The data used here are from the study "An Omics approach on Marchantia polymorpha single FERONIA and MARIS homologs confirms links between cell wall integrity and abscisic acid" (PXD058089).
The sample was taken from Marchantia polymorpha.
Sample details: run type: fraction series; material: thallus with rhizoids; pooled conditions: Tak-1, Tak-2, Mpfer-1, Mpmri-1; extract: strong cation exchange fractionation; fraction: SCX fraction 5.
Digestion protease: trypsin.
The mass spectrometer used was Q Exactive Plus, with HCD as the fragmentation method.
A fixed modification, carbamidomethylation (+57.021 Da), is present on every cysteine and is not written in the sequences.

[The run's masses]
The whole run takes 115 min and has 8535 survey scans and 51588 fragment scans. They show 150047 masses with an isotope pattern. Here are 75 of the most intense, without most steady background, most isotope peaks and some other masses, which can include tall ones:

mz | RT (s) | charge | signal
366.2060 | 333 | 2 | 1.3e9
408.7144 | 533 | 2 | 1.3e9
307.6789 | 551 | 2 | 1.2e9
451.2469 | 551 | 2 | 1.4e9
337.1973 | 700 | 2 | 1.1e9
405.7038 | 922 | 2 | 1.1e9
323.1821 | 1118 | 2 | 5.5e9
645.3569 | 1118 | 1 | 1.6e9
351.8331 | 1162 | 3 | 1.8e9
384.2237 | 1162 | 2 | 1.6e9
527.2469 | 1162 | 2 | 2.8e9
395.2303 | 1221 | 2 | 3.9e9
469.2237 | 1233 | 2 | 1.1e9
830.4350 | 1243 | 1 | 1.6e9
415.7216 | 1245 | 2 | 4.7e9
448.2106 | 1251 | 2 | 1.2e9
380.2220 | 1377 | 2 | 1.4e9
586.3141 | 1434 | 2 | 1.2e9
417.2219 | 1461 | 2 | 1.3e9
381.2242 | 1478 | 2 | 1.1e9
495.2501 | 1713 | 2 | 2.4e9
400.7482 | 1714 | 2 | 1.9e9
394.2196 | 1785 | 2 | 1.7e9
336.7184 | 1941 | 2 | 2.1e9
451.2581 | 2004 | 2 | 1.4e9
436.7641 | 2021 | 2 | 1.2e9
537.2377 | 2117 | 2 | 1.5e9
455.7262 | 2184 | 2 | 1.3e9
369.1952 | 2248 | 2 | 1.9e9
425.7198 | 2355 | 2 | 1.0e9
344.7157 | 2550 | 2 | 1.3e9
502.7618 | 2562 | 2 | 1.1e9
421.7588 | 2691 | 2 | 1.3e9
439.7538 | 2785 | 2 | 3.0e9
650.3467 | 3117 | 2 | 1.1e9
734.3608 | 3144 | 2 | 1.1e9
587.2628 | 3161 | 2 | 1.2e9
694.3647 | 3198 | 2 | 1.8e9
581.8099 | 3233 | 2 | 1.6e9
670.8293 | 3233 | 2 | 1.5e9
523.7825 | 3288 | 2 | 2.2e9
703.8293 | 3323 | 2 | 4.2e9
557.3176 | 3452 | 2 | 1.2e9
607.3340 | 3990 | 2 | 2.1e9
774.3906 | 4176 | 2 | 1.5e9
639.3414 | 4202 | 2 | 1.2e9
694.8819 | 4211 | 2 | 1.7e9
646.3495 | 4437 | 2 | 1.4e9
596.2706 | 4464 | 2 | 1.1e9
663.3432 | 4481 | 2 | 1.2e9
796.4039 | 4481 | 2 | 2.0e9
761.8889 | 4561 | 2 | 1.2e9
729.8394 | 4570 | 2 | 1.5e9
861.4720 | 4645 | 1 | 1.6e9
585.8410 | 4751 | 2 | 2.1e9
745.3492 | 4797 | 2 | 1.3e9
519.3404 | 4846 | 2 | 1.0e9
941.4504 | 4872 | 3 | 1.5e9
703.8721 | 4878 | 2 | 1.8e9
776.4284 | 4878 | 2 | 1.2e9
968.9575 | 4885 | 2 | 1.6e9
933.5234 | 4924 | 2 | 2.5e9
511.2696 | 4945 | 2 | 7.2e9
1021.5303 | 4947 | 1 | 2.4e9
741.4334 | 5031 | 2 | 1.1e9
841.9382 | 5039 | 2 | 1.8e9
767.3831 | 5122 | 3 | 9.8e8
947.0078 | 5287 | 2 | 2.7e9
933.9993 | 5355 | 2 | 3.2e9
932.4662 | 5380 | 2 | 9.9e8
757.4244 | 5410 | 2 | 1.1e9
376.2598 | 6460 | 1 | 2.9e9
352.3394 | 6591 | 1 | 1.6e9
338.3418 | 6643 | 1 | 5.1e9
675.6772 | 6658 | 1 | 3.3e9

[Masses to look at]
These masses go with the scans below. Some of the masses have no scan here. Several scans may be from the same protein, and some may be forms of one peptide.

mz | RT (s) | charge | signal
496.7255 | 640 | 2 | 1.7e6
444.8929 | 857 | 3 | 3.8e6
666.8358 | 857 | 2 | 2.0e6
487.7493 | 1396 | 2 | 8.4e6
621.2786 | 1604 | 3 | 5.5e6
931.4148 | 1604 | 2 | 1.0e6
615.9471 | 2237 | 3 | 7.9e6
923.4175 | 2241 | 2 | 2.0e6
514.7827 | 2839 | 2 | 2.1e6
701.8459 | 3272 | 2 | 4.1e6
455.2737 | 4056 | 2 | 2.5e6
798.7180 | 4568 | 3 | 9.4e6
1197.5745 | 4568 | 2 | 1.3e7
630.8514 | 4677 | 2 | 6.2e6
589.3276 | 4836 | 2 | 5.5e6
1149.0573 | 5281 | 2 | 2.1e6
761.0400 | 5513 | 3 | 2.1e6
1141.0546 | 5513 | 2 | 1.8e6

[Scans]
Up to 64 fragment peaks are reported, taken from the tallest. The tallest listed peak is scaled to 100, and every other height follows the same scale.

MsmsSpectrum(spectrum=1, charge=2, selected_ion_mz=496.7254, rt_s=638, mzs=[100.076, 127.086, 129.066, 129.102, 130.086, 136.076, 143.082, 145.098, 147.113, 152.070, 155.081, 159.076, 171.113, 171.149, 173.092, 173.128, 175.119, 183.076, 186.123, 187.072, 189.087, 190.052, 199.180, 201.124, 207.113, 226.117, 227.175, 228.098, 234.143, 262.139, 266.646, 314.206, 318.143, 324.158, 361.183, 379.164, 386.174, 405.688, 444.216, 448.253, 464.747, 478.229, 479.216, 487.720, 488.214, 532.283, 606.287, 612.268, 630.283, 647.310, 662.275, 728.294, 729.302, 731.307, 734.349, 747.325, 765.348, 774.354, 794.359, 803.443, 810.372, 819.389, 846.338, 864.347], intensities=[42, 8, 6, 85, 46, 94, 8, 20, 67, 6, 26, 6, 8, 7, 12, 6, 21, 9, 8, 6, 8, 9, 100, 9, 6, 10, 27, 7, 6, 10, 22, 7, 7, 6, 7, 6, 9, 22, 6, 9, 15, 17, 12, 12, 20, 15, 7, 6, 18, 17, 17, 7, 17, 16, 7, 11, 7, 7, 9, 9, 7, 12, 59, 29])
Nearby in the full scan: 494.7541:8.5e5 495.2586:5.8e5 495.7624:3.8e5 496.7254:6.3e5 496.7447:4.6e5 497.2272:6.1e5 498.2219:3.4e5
Fragment annotation: [(147.113, "y1+ +K"), (262.139, "y2+ +D"), (532.283, "y4+ +RN"), (266.646, "y4++"), (647.310, "y5+ +D"), (324.158, "y5++"), (810.372, "y6+ +Y"), (405.688, "y6++"), (183.076, "b2+ +(pyro)-QA"), (731.307, "b6+"), (846.338, "b7+ +D"), (129.102, "y1-H2O+"), (130.086, "y1-NH3+"), (630.283, "y5-NH3+"), (155.081, "a2+"), (318.143, "a3+"), (487.720, "prec-H2O++"), (488.214, "prec-NH3++"), (386.174, "internal DRN"), (136.076, "Imm-Y")]
Peptide matches:
  (pyro)-QAYDRNDK	near certain, 99%
Source protein: 6-phosphogluconate dehydrogenase, decarboxylating (Mp_6g16320, A0AAF6BSN3)

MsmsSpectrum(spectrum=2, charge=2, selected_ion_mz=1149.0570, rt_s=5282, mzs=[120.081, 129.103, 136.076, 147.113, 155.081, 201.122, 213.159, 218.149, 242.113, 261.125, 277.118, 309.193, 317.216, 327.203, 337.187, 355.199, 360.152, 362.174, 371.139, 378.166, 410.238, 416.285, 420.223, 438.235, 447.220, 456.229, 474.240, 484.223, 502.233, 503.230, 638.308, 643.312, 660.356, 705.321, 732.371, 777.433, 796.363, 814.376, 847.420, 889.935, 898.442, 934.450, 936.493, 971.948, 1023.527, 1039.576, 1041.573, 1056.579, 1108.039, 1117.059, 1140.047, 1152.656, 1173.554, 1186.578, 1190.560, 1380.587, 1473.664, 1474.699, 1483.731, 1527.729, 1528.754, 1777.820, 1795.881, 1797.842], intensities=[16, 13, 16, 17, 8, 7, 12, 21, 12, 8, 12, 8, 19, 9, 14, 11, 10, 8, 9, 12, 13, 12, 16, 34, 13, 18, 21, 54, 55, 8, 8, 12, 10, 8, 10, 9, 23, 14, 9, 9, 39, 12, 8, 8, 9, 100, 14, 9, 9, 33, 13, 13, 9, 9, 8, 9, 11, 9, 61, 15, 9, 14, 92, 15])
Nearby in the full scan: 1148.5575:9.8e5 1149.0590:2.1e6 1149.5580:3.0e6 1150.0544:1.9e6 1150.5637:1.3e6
Fragment annotation: [(147.113, "y1+ +K"), (218.149, "y2+ +A"), (317.216, "y3+ +V"), (416.285, "y4+ +V"), (660.356, "y6+ +ED"), (936.493, "y8+ +YI"), (1023.527, "y9+ +S"), (1186.578, "y10+ +Y"), (1483.731, "y13+ +PEA"), (1795.881, "y17+"), (898.442, "y17++"), (971.948, "y18++ +M(ox)"), (155.081, "b2+ +GP"), (242.113, "b3+ +S"), (355.199, "b4+ +L"), (502.233, "b5+ +M(ox)"), (814.376, "b9+"), (129.103, "y1-H2O+"), (201.122, "y2-NH3+"), (889.935, "y17-NH3++"), (337.187, "b4-H2O+"), (438.235, "b5-CH4SO+"), (484.223, "b5-H2O+"), (638.308, "b7-H2O+"), (796.363, "b9-H2O+"), (327.203, "a4+"), (474.240, "a5+"), (1117.059, "prec-CH4SO++"), (1140.047, "prec-H2O++"), (261.125, "internal LM(ox)"), (136.076, "Imm-Y")]
Peptide matches:
  GPSLM(ox)PGGTPEAYSYIEDVVAK	near certain, 99%
Source protein: 6-phosphogluconate dehydrogenase, decarboxylating (Mp_6g16320, A0AAF6BSN3)

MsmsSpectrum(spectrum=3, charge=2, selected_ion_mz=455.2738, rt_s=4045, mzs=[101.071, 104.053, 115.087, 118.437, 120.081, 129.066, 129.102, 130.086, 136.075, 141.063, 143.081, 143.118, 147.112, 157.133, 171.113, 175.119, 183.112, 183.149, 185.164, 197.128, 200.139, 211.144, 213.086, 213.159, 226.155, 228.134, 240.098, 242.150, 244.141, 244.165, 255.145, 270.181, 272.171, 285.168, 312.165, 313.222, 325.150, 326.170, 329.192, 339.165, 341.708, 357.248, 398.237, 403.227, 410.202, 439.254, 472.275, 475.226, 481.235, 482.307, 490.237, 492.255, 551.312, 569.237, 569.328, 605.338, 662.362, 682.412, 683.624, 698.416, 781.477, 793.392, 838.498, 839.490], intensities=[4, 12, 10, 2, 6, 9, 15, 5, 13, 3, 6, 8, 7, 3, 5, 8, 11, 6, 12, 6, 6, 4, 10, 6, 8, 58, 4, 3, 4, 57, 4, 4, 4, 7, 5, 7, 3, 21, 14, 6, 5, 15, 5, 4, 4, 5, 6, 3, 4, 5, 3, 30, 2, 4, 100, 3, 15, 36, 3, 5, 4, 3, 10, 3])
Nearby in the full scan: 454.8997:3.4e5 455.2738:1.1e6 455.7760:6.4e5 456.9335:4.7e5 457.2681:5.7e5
Fragment annotation: [(147.112, "y1+ +K"), (244.165, "y2+ +P"), (357.248, "y3+ +L"), (472.275, "y4+ +D"), (569.328, "y5+ +P"), (285.168, "y5++"), (682.412, "y6+ +L"), (341.708, "y6++"), (781.477, "y7+ +V"), (838.498, "y8+ +G"), (129.066, "b2+ +AG"), (228.134, "b3+ +V"), (129.102, "y1-H2O+"), (130.086, "y1-NH3+"), (226.155, "y2-H2O+"), (551.312, "y5-H2O+"), (101.071, "a2+"), (200.139, "a3+"), (183.149, "internal LP-CO"), (185.164, "internal VL-CO"), (211.144, "internal LP"), (213.086, "internal PD"), (213.159, "internal VL"), (270.181, "internal GVL"), (326.170, "internal LPD"), (439.254, "internal LPDL")]
Peptide matches:
  AGVLPDLPK	near certain, 99%
Source protein: Uncharacterized protein (Mp_4g05140, A0AAF6B6J3)

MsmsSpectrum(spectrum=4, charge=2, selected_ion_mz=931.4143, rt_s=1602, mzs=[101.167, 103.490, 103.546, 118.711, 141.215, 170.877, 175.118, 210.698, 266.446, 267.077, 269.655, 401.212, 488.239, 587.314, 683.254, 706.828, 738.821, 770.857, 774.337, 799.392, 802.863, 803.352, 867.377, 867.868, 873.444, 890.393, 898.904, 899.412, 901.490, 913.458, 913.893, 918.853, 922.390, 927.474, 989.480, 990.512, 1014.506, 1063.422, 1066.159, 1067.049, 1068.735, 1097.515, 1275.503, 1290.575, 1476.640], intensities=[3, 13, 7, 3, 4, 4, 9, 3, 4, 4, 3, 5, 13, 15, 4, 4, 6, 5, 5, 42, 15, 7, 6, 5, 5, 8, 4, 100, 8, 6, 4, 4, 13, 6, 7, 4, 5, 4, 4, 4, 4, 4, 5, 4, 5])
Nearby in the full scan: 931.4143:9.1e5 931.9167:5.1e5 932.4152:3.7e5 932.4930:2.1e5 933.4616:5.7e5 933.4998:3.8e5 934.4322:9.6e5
Fragment annotation: [(175.118, "y1+ +R"), (401.212, "y3+ +PE"), (488.239, "y4+ +S"), (587.314, "y5+ +V"), (799.392, "y7+ +PD"), (927.474, "y8+ +K"), (1014.506, "y9+ +S"), (1290.575, "y11+ +EM(ox)"), (1476.640, "y13+ +GE"), (738.821, "y13++"), (774.337, "y14++ +A"), (802.863, "y15++ +G"), (867.377, "y16++ +E"), (1063.422, "b11+"), (1275.503, "b13+ +PD"), (706.828, "y13-CH4SO++"), (770.857, "y15-CH4SO++"), (683.254, "b8-H2O+"), (922.390, "prec-H2O++")]
Peptide matches:
  GAEGAGEEM(ox)SKPDVSPER	near certain, 99%
Source protein: Uncharacterized protein (AXG93_4242s1190, A0A176VVQ8)

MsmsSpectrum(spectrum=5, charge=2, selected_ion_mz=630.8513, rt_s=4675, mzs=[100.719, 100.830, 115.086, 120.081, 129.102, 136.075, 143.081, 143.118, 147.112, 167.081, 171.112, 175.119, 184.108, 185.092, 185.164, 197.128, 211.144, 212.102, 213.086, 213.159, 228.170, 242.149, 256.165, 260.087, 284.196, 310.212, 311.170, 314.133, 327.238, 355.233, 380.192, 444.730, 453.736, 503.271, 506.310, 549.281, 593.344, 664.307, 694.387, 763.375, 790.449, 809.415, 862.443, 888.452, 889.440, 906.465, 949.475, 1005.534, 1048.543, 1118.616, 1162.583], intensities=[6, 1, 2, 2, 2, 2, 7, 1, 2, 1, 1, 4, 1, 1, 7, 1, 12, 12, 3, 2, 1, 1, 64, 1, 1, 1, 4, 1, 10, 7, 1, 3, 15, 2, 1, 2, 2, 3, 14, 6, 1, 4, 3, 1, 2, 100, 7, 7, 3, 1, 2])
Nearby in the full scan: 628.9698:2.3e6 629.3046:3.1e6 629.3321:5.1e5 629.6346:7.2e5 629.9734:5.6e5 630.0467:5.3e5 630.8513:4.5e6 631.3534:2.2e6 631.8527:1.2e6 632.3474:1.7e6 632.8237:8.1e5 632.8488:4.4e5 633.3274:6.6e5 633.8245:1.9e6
Fragment annotation: [(175.119, "y1+ +R"), (506.310, "y4+ +FIA"), (593.344, "y5+ +S"), (694.387, "y6+ +T"), (809.415, "y7+ +D"), (906.465, "y8+ +P"), (453.736, "y8++"), (1005.534, "y9+ +V"), (503.271, "y9++"), (1118.616, "y10+ +L"), (143.081, "b2+ +AA"), (256.165, "b3+ +L"), (355.233, "b4+ +V"), (888.452, "y8-H2O+"), (889.440, "y8-NH3+"), (444.730, "y8-H2O++"), (115.086, "a2+"), (228.170, "a3+"), (327.238, "a4+"), (185.092, "internal PD-CO"), (185.164, "internal LV-CO"), (197.128, "internal VP"), (213.086, "internal PD"), (213.159, "internal LV"), (284.196, "internal ALV"), (310.212, "internal LVP"), (314.133, "internal PDT"), (120.081, "Imm-F")]
Peptide matches:
  AALVPDTSFIAR	near certain, 99%
Source protein: SSD domain-containing protein (Mp_6g18250, A0AAF6BTB2)

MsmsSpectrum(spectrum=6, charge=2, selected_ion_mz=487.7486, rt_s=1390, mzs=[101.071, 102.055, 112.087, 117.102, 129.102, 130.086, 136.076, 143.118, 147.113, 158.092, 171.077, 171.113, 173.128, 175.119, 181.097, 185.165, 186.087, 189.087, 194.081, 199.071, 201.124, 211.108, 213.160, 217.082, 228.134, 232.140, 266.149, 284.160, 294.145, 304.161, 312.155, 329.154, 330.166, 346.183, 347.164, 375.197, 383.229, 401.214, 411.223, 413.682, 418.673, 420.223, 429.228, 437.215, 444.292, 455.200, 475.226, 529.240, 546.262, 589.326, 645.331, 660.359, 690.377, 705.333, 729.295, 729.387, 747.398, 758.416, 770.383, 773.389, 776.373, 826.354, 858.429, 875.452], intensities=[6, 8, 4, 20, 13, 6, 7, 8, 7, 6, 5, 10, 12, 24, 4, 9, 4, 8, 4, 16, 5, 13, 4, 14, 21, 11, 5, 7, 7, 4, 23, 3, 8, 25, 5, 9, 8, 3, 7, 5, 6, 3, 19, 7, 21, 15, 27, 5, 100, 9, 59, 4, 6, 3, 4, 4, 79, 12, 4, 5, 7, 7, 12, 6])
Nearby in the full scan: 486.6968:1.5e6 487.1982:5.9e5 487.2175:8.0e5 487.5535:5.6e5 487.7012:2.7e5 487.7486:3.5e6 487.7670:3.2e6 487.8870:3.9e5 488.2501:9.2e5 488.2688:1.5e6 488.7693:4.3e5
Fragment annotation: [(175.119, "y1+ +R"), (346.183, "y3+ +GN"), (475.226, "y4+ +E"), (546.262, "y5+ +A"), (645.331, "y6+ +V"), (758.416, "y7+ +I"), (217.082, "b2+ +ES"), (330.166, "b3+ +I"), (158.092, "y1-NH3+"), (329.154, "y3-NH3+"), (529.240, "y5-NH3+"), (199.071, "b2-H2O+"), (312.155, "b3-H2O+"), (411.223, "b4-H2O+"), (102.055, "a1+"), (189.087, "a2+"), (143.118, "internal VA-CO"), (171.113, "internal VA"), (173.128, "internal SI-CO"), (185.165, "internal IV-CO"), (201.124, "internal SI"), (213.160, "internal IV"), (112.087, "Imm-R-NH3")]
Peptide matches:
  ESIVAEGNR	near certain, 99%
Source protein: Uncharacterized protein (Mp_4g05140, A0AAF6B6J3)
Probably mixed in: VQGTTLAER/2 at m/z 487.77, with b2+ 228.134, y2+ 304.161, y3+ 375.197, y5+ 589.326, y6+ 690.377, y7+ 747.398, y8+ 875.452

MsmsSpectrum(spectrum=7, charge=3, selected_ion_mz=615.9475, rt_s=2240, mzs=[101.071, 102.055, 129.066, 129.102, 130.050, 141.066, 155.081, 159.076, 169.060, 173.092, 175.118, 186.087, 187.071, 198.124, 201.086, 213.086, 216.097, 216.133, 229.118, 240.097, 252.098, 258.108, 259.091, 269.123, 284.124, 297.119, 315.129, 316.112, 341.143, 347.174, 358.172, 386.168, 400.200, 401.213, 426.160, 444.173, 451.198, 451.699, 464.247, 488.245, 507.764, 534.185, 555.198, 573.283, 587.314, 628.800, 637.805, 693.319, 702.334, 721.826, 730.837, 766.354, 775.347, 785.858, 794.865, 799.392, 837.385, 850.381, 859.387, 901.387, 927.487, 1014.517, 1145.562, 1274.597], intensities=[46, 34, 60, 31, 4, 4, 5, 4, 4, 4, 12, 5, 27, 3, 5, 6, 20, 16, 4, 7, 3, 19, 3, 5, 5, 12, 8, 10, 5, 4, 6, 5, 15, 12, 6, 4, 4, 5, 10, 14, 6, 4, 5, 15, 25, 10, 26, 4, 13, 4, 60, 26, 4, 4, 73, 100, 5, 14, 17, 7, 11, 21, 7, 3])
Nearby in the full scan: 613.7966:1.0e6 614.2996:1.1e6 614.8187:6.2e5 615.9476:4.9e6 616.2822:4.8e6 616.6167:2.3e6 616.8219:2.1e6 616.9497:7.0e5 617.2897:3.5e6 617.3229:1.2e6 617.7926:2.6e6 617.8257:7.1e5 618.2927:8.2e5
Relative to scan 4, the neutral mass is about 15.99 Da lighter. The peaks in common include scan 4's y1+, y3+, y4+, y5+, y7+, y8+ and y9+. Moved by the same mass, divided by the ion's charge: scan 4's y11+ to 1274.597, y13++ to 730.837, y14++ to 766.354, y15++ to 794.865, y16++ to 859.387.
Fragment annotation: [(175.118, "y1+ +R"), (401.213, "y3+ +PE"), (488.245, "y4+ +S"), (587.314, "y5+ +V"), (702.334, "y6+ +D"), (799.392, "y7+ +P"), (400.200, "y7++"), (927.487, "y8+ +K"), (464.247, "y8++"), (1014.517, "y9+ +S"), (507.764, "y9++"), (1145.562, "y10+ +M"), (573.283, "y10++"), (1274.597, "y11+ +E"), (637.805, "y11++"), (730.837, "y13++ +GE"), (766.354, "y14++ +A"), (794.865, "y15++ +G"), (859.387, "y16++ +E"), (129.066, "b2+ +GA"), (258.108, "b3+ +E"), (315.129, "b4+ +G"), (386.168, "b5+ +A"), (628.800, "y11-H2O++"), (693.319, "y12-H2O++"), (721.826, "y13-H2O++"), (785.858, "y15-H2O++"), (850.381, "y16-H2O++"), (240.097, "b3-H2O+"), (297.119, "b4-H2O+"), (101.071, "a2+"), (358.172, "a5+"), (159.076, "internal EG-CO"), (169.060, "internal EG-H2O"), (173.092, "internal AE-CO"), (186.087, "internal GAG"), (187.071, "internal EG"), (198.124, "internal SK-H2O"), (201.086, "internal AE"), (213.086, "internal PD"), (216.133, "internal SK"), (259.091, "internal EE"), (316.112, "internal GEE"), (347.174, "internal MSK"), (102.055, "Imm-E")]
Peptide matches:
  GAEGAGEEMSKPDVSPER	near certain, 99%
Source protein: Uncharacterized protein (AXG93_4242s1190, A0A176VVQ8)

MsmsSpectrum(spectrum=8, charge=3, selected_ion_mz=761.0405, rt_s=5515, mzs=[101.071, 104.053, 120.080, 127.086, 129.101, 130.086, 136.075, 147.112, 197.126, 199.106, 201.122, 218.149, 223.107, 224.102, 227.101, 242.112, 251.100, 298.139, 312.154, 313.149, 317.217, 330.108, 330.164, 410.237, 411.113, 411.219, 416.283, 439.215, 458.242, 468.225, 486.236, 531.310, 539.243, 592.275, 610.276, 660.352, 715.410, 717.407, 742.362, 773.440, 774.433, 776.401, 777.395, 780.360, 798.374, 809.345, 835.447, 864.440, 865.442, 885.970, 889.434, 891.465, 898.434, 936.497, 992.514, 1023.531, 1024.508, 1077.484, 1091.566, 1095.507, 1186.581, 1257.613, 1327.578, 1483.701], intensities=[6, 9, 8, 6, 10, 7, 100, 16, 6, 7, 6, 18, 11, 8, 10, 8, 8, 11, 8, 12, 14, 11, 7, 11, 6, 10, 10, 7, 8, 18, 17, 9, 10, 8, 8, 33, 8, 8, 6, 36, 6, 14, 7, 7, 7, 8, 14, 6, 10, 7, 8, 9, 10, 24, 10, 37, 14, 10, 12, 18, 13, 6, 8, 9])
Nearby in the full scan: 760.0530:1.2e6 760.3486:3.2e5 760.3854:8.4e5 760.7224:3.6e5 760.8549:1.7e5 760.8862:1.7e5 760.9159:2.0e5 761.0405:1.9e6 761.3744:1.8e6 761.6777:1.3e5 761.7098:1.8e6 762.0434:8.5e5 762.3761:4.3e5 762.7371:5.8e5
Compared with scan 2, this peptide measures about 16.00 Da lighter. Recurring here: that scan's y2+, y3+, y4+, y6+, y8+, y9+, y10+ and y17++. Moved by the same mass: scan 2's b5+ to 486.236, b9+ to 798.374.
Fragment annotation: [(147.112, "y1+ +K"), (218.149, "y2+ +A"), (317.217, "y3+ +V"), (416.283, "y4+ +V"), (531.310, "y5+ +D"), (660.352, "y6+ +E"), (773.440, "y7+ +I"), (936.497, "y8+ +Y"), (1023.531, "y9+ +S"), (1186.581, "y10+ +Y"), (742.362, "y13++ +PEA"), (898.434, "y17++"), (242.112, "b3+ +GPS"), (486.236, "b5+ +LM"), (798.374, "b9+"), (1095.507, "b12+ +PEA"), (129.101, "y1-H2O+"), (130.086, "y1-NH3+"), (201.122, "y2-NH3+"), (889.434, "y17-H2O++"), (224.102, "b3-H2O+"), (468.225, "b5-H2O+"), (780.360, "b9-H2O+"), (1327.578, "b14-H2O+"), (127.086, "a2+"), (458.242, "a5+"), (199.106, "internal TP"), (223.107, "internal YS-CO"), (227.101, "internal PE"), (251.100, "internal YS"), (298.139, "internal PEA"), (313.149, "internal PGGT"), (539.243, "internal PGGTPE"), (104.053, "Imm-M"), (136.075, "Imm-Y")]
Peptide matches:
  GPSLMPGGTPEAYSYIEDVVAK	near certain, 99%
Source protein: 6-phosphogluconate dehydrogenase, decarboxylating (Mp_6g16320, A0AAF6BSN3)

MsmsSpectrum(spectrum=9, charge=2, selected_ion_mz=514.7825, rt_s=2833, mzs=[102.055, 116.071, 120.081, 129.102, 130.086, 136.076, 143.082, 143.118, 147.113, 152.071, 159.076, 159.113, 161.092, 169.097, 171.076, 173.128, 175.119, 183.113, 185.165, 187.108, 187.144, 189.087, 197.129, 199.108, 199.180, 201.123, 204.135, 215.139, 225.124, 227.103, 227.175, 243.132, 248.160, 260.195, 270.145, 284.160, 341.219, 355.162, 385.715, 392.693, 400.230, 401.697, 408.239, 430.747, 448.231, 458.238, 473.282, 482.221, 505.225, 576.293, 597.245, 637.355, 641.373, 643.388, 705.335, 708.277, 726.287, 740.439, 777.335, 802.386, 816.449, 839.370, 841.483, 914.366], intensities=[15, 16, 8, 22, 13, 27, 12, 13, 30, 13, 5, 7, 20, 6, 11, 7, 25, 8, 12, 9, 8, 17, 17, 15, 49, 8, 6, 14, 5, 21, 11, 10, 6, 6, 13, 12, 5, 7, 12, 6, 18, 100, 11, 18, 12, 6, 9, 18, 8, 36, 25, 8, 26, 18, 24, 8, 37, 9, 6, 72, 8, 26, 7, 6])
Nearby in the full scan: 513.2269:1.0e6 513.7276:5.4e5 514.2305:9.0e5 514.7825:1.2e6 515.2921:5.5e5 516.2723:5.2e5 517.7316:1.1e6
Fragment annotation: [(175.119, "y1+ +R"), (448.231, "y4+ +AAM"), (576.293, "y5+ +Q"), (705.335, "y6+ +E"), (802.386, "y7+ +P"), (401.697, "y7++"), (458.238, "y8++ +L"), (227.175, "b2+ +LL"), (392.693, "y7-H2O++"), (199.180, "a2+"), (355.162, "internal PEQ"), (102.055, "Imm-E")]
Peptide matches:
  LLPEQAAMR	near certain, 99%
Source protein: Uncharacterized protein (Mp_4g05140, A0AAF6B6J3)
Probably mixed in: STLEDFCR/2 at m/z 514.23, with b2+ 189.087, y3+ 482.221, y4+ 597.245, y5+ 726.287, y6+ 839.370

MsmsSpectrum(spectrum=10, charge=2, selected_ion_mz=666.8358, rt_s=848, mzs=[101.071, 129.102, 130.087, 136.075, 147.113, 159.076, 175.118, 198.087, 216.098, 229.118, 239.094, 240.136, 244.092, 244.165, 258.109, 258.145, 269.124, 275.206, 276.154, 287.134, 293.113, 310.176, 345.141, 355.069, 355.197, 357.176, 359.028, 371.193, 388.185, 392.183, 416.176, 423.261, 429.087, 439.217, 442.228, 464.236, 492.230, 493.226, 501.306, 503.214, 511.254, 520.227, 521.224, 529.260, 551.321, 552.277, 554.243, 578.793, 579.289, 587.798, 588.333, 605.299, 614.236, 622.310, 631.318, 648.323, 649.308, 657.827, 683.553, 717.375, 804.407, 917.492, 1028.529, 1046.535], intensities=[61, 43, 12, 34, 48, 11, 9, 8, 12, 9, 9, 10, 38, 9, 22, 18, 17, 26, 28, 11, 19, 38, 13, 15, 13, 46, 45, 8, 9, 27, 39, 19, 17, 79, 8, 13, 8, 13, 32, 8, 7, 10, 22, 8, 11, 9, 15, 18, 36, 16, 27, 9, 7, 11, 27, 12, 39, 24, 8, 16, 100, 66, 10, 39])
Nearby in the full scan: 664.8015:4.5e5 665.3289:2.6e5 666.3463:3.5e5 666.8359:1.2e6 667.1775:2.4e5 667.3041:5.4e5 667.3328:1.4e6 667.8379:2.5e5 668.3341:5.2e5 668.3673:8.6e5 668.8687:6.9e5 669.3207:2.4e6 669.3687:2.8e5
Fragment annotation: [(147.113, "y1+ +K"), (275.206, "y2+ +K"), (501.306, "y4+ +PE"), (588.333, "y5+ +S"), (717.375, "y6+ +E"), (804.407, "y7+ +S"), (917.492, "y8+ +L"), (1046.535, "y9+ +E"), (587.798, "y10++ +Q"), (631.318, "y11++ +S"), (159.076, "b2+ +AS"), (287.134, "b3+ +Q"), (416.176, "b4+ +E"), (529.260, "b5+ +L"), (129.102, "y1-H2O+"), (130.087, "y1-NH3+"), (1028.529, "y9-H2O+"), (578.793, "y10-H2O++"), (579.289, "y10-NH3++"), (622.310, "y11-H2O++"), (269.124, "b3-H2O+"), (511.254, "b5-H2O+"), (388.185, "a4+"), (657.827, "prec-H2O++"), (198.087, "internal SQ-H2O"), (216.098, "internal SQ"), (240.136, "internal EK-H2O"), (258.109, "internal QE"), (258.145, "internal EK"), (345.141, "internal SQE"), (355.197, "internal PEK"), (371.193, "internal QEL"), (442.228, "internal SPEK"), (101.071, "Imm-Q")]
Peptide matches:
  ASQELSESPEKK	near certain, 99%
Source protein: Uncharacterized protein (AXG93_4242s1190, A0A176VVQ8)

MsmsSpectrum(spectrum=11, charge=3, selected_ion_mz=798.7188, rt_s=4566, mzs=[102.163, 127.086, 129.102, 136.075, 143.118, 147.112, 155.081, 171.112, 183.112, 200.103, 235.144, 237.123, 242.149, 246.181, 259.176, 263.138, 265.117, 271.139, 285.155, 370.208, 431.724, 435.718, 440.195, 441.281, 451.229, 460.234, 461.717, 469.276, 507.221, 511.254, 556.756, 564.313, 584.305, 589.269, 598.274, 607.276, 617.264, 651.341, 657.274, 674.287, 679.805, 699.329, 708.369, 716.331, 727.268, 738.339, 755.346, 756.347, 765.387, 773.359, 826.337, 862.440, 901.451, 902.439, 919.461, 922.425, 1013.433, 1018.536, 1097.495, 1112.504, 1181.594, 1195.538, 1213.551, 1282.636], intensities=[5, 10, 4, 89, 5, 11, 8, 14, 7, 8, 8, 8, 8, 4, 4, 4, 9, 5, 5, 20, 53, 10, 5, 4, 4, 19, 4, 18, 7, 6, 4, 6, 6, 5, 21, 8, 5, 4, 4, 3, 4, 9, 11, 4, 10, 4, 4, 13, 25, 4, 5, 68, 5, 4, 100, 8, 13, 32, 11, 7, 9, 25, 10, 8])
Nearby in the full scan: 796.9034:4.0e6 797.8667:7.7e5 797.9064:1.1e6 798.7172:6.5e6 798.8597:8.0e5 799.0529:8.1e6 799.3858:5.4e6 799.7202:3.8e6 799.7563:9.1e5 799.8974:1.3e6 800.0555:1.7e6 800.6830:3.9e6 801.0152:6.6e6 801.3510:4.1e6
Fragment annotation: [(147.112, "y1+ +K"), (246.181, "y2+ +V"), (564.313, "y5+ +GNF"), (651.341, "y6+ +S"), (708.369, "y7+ +G"), (765.387, "y8+ +G"), (862.440, "y9+ +P"), (431.724, "y9++"), (919.461, "y10+ +G"), (460.234, "y10++"), (1018.536, "y11+ +V"), (1181.594, "y12+ +Y"), (1282.636, "y13+ +T"), (171.112, "b2+ +VA"), (242.149, "b3+ +A"), (370.208, "b4+ +Q"), (469.276, "b5+ +V"), (584.305, "b6+ +D"), (699.329, "b7+ +D"), (756.347, "b8+ +G"), (1013.433, "b10+ +PC"), (1112.504, "b11+ +V"), (1213.551, "b12+ +T"), (129.102, "y1-H2O+"), (901.451, "y10-H2O+"), (902.439, "y10-NH3+"), (451.229, "y10-H2O++"), (738.339, "b8-H2O+"), (1195.538, "b12-H2O+"), (143.118, "a2+"), (441.281, "a5+"), (127.086, "internal GP-CO"), (155.081, "internal GP"), (200.103, "internal AQ"), (235.144, "internal YV-CO"), (237.123, "internal TY-CO"), (263.138, "internal YV"), (265.117, "internal TY"), (271.139, "internal AAQ"), (136.075, "Imm-Y")]
Peptide matches:
  VAAQVDDGPCVTYVGPGGSGNFVK	near certain, 99%
Source protein: 6-phosphogluconate dehydrogenase, decarboxylating (Mp_6g16320, A0AAF6BSN3)

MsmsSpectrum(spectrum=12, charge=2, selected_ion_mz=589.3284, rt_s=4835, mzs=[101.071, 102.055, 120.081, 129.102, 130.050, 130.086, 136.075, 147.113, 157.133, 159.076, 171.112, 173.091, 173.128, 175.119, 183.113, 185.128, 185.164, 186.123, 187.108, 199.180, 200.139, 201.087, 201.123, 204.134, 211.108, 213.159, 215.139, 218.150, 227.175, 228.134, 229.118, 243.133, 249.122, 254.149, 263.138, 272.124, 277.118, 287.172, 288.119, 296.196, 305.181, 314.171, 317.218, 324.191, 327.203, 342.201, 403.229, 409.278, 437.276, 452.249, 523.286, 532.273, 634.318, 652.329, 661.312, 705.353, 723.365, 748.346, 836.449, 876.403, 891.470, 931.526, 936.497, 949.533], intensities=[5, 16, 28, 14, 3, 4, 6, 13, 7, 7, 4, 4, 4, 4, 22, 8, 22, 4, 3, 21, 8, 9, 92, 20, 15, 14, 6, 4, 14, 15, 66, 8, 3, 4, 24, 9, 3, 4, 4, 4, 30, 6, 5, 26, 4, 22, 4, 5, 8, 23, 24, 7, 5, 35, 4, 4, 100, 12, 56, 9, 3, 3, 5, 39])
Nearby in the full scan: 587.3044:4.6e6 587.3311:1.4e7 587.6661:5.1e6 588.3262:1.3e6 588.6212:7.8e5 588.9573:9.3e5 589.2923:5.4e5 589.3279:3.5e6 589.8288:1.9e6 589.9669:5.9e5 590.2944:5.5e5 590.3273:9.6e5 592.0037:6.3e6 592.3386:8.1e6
Fragment annotation: [(147.113, "y1+ +K"), (204.134, "y2+ +G"), (305.181, "y3+ +T"), (452.249, "y4+ +F"), (523.286, "y5+ +A"), (652.329, "y6+ +E"), (723.365, "y7+ +A"), (836.449, "y8+ +L"), (949.533, "y9+ +L"), (229.118, "b2+ +EV"), (342.201, "b3+ +L"), (129.102, "y1-H2O+"), (130.086, "y1-NH3+"), (186.123, "y2-H2O+"), (187.108, "y2-NH3+"), (287.172, "y3-H2O+"), (634.318, "y6-H2O+"), (705.353, "y7-H2O+"), (931.526, "y9-H2O+"), (211.108, "b2-H2O+"), (324.191, "b3-H2O+"), (437.276, "b4-H2O+"), (102.055, "a1+"), (201.123, "a2+"), (157.133, "internal LA-CO"), (159.076, "internal TG"), (173.091, "internal AE-CO"), (185.128, "internal LA"), (185.164, "internal VL-CO"), (199.180, "internal LL-CO"), (201.087, "internal AE"), (213.159, "internal VL"), (227.175, "internal LL"), (249.122, "internal FT"), (272.124, "internal AEA"), (314.171, "internal LAE"), (120.081, "Imm-F")]
Peptide matches:
  EVLLAEAFTGK	near certain, 99%
Source protein: Uncharacterized protein (Mp_4g05140, A0AAF6B6J3)

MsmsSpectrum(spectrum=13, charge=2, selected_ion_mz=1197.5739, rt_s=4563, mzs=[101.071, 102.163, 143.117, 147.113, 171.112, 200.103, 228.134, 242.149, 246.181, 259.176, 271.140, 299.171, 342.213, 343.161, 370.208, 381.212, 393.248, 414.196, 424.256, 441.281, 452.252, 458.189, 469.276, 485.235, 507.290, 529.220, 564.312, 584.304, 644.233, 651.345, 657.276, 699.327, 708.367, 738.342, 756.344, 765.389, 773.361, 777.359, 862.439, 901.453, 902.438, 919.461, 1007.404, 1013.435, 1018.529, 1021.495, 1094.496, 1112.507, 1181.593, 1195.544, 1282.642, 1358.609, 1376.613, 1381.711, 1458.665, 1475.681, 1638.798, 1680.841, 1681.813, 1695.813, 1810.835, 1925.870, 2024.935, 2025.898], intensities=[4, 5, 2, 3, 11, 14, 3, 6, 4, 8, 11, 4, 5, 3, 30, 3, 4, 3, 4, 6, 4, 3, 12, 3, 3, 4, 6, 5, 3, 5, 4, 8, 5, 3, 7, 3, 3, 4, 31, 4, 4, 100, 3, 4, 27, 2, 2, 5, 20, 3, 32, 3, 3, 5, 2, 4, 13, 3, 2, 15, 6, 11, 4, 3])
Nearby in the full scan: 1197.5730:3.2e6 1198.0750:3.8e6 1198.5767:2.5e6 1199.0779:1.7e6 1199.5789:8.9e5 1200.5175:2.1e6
Same neutral mass as scan 11, in a different charge state and at about the same time. The peaks in common include scan 11's y6+, y7+, y8+, y9+, y10+, y11+, y12+ and y13+.
Fragment annotation: [(147.113, "y1+ +K"), (246.181, "y2+ +V"), (393.248, "y3+ +F"), (507.290, "y4+ +N"), (564.312, "y5+ +G"), (651.345, "y6+ +S"), (708.367, "y7+ +G"), (765.389, "y8+ +G"), (862.439, "y9+ +P"), (919.461, "y10+ +G"), (1018.529, "y11+ +V"), (1181.593, "y12+ +Y"), (1282.642, "y13+ +T"), (1381.711, "y14+ +V"), (1638.798, "y16+ +PC"), (1695.813, "y17+ +G"), (1810.835, "y18+ +D"), (1925.870, "y19+ +D"), (2024.935, "y20+ +V"), (171.112, "b2+ +VA"), (242.149, "b3+ +A"), (370.208, "b4+ +Q"), (469.276, "b5+ +V"), (584.304, "b6+ +D"), (699.327, "b7+ +D"), (756.344, "b8+ +G"), (1013.435, "b10+ +PC"), (1112.507, "b11+ +V"), (1376.613, "b13+ +TY"), (1475.681, "b14+ +V"), (901.453, "y10-H2O+"), (902.438, "y10-NH3+"), (452.252, "b5-NH3+"), (738.342, "b8-H2O+"), (1094.496, "b11-H2O+"), (1195.544, "b12-H2O+"), (1358.609, "b13-H2O+"), (1458.665, "b14-NH3+"), (143.117, "a2+"), (342.213, "a4+"), (441.281, "a5+"), (200.103, "internal AQ"), (228.134, "internal QV"), (271.140, "internal AAQ"), (299.171, "internal AQV"), (343.161, "internal QVD"), (414.196, "internal AQVD"), (458.189, "internal QVDD"), (101.071, "Imm-Q")]
Peptide matches:
  VAAQVDDGPCVTYVGPGGSGNFVK	near certain, 99%
Source protein: 6-phosphogluconate dehydrogenase, decarboxylating (Mp_6g16320, A0AAF6BSN3)

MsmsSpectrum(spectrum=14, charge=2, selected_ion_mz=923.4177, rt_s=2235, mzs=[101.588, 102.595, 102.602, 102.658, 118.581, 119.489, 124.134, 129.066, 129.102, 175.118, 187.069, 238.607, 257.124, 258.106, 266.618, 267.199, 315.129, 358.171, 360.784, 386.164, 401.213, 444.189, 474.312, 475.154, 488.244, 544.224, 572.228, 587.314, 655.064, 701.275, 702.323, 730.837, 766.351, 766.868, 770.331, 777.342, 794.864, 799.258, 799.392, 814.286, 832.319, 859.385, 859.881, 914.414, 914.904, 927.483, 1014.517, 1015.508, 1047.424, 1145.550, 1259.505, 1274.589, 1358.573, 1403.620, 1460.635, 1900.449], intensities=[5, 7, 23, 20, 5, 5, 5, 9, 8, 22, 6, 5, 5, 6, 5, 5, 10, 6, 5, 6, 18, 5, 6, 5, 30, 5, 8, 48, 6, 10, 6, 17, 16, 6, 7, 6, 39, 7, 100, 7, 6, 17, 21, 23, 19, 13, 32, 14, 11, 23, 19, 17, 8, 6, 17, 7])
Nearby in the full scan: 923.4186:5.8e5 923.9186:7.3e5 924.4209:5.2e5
The same neutral mass as scan 7, in a different charge state and at about the same time. The peaks in common include scan 7's y8+, y9+, y10+, y11+, y13++, y14++, y15++ and y16++.
Fragment annotation: [(175.118, "y1+ +R"), (401.213, "y3+ +PE"), (488.244, "y4+ +S"), (587.314, "y5+ +V"), (799.392, "y7+ +PD"), (927.483, "y8+ +K"), (1014.517, "y9+ +S"), (1145.550, "y10+ +M"), (1274.589, "y11+ +E"), (1403.620, "y12+ +E"), (702.323, "y12++"), (730.837, "y13++ +G"), (766.351, "y14++ +A"), (794.864, "y15++ +G"), (859.385, "y16++ +E"), (129.066, "b2+ +GA"), (258.106, "b3+ +E"), (315.129, "b4+ +G"), (386.164, "b5+ +A"), (572.228, "b7+ +GE"), (701.275, "b8+ +E"), (832.319, "b9+ +M"), (1047.424, "b11+ +SK"), (1259.505, "b13+ +PD"), (1358.573, "b14+ +V"), (358.171, "a5+"), (914.414, "prec-H2O++"), (914.904, "prec-NH3++"), (187.069, "internal EG"), (859.881, "y16++ iso1")]
Peptide matches:
  GAEGAGEEMSKPDVSPER	near certain, 99%
Source protein: Uncharacterized protein (AXG93_4242s1190, A0A176VVQ8)

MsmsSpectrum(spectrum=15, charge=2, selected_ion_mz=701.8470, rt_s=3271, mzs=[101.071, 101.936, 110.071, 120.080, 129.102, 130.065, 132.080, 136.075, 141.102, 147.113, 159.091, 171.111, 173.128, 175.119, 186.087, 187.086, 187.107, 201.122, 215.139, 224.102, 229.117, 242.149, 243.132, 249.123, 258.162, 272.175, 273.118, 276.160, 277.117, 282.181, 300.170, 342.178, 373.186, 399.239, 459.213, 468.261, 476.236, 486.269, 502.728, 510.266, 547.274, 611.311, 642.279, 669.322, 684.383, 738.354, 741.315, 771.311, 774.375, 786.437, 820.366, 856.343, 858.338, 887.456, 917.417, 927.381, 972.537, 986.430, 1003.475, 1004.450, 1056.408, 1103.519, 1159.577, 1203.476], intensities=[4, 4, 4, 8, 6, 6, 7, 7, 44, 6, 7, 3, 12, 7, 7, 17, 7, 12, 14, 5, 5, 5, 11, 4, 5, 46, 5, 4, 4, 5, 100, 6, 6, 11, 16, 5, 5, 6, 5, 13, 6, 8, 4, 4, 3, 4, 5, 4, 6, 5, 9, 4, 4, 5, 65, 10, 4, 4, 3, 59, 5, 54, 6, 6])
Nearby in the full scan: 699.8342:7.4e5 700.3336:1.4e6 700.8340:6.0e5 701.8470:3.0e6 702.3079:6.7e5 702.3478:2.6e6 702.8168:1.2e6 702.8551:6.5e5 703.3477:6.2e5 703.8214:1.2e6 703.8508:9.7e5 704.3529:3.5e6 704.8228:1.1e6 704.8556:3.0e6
Fragment annotation: [(147.113, "y1+ +K"), (476.236, "y4+ +AEE"), (547.274, "y5+ +A"), (820.366, "y8+ +GSE"), (917.417, "y9+ +P"), (459.213, "y9++"), (1004.450, "y10+ +S"), (502.728, "y10++"), (1103.519, "y11+ +V"), (300.170, "b2+ +LW"), (399.239, "b3+ +V"), (486.269, "b4+ +S"), (129.102, "y1-H2O+"), (468.261, "b4-H2O+"), (272.175, "a2+"), (187.107, "internal VS"), (373.186, "internal WVS"), (159.091, "Imm-W")]
Peptide matches:
  LWVSPGSEAAEEK	near certain, 99%
Source protein: SSD domain-containing protein (Mp_6g18250, A0AAF6BTB2)

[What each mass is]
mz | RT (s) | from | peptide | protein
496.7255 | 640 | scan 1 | (pyro)-QAYDRNDK | 6-phosphogluconate dehydrogenase, decarboxylating (A0AAF6BSN3)
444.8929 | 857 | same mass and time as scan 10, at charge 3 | ASQELSESPEKK | Uncharacterized protein (A0A176VVQ8)
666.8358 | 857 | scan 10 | ASQELSESPEKK | Uncharacterized protein (A0A176VVQ8)
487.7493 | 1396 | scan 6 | ESIVAEGNR | Uncharacterized protein (A0AAF6B6J3)
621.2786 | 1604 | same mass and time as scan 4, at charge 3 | GAEGAGEEM(ox)SKPDVSPER | Uncharacterized protein (A0A176VVQ8)
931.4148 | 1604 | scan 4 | GAEGAGEEM(ox)SKPDVSPER | Uncharacterized protein (A0A176VVQ8)
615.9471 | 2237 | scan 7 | GAEGAGEEMSKPDVSPER | Uncharacterized protein (A0A176VVQ8)
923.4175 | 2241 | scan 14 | GAEGAGEEMSKPDVSPER | Uncharacterized protein (A0A176VVQ8)
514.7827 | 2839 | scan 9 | LLPEQAAMR | Uncharacterized protein (A0AAF6B6J3)
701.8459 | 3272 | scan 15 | LWVSPGSEAAEEK | SSD domain-containing protein (A0AAF6BTB2)
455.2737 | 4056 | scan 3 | AGVLPDLPK | Uncharacterized protein (A0AAF6B6J3)
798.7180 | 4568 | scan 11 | VAAQVDDGPCVTYVGPGGSGNFVK | 6-phosphogluconate dehydrogenase, decarboxylating (A0AAF6BSN3)
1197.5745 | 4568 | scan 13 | VAAQVDDGPCVTYVGPGGSGNFVK | 6-phosphogluconate dehydrogenase, decarboxylating (A0AAF6BSN3)
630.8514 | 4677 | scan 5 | AALVPDTSFIAR | SSD domain-containing protein (A0AAF6BTB2)
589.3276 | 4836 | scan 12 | EVLLAEAFTGK | Uncharacterized protein (A0AAF6B6J3)
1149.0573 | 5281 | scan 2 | GPSLM(ox)PGGTPEAYSYIEDVVAK | 6-phosphogluconate dehydrogenase, decarboxylating (A0AAF6BSN3)
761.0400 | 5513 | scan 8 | GPSLMPGGTPEAYSYIEDVVAK | 6-phosphogluconate dehydrogenase, decarboxylating (A0AAF6BSN3)
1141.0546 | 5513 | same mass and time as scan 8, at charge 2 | GPSLMPGGTPEAYSYIEDVVAK | 6-phosphogluconate dehydrogenase, decarboxylating (A0AAF6BSN3)

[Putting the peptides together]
- Scans 1, 2, 8, 11 and 13: 3 peptides of 6-phosphogluconate dehydrogenase, decarboxylating (Mp_6g16320, A0AAF6BSN3). These scans cover residues 143-188 and 387-394 of its 492 residues.
- Scans 3, 6, 9 and 12: 4 peptides of Uncharacterized protein (Mp_4g05140, A0AAF6B6J3). These scans cover residues 118-126, 628-636, 749-757 and 885-895 of its 1420 residues.
- Scans 4, 7, 10 and 14: 2 peptides of Uncharacterized protein (AXG93_4242s1190, A0A176VVQ8). These scans cover residues 31-48 and 82-93 of its 235 residues.
- Scans 5 and 15: 2 peptides of SSD domain-containing protein (Mp_6g18250, A0AAF6BTB2). These scans cover residues 417-429 and 937-948 of its 1303 residues.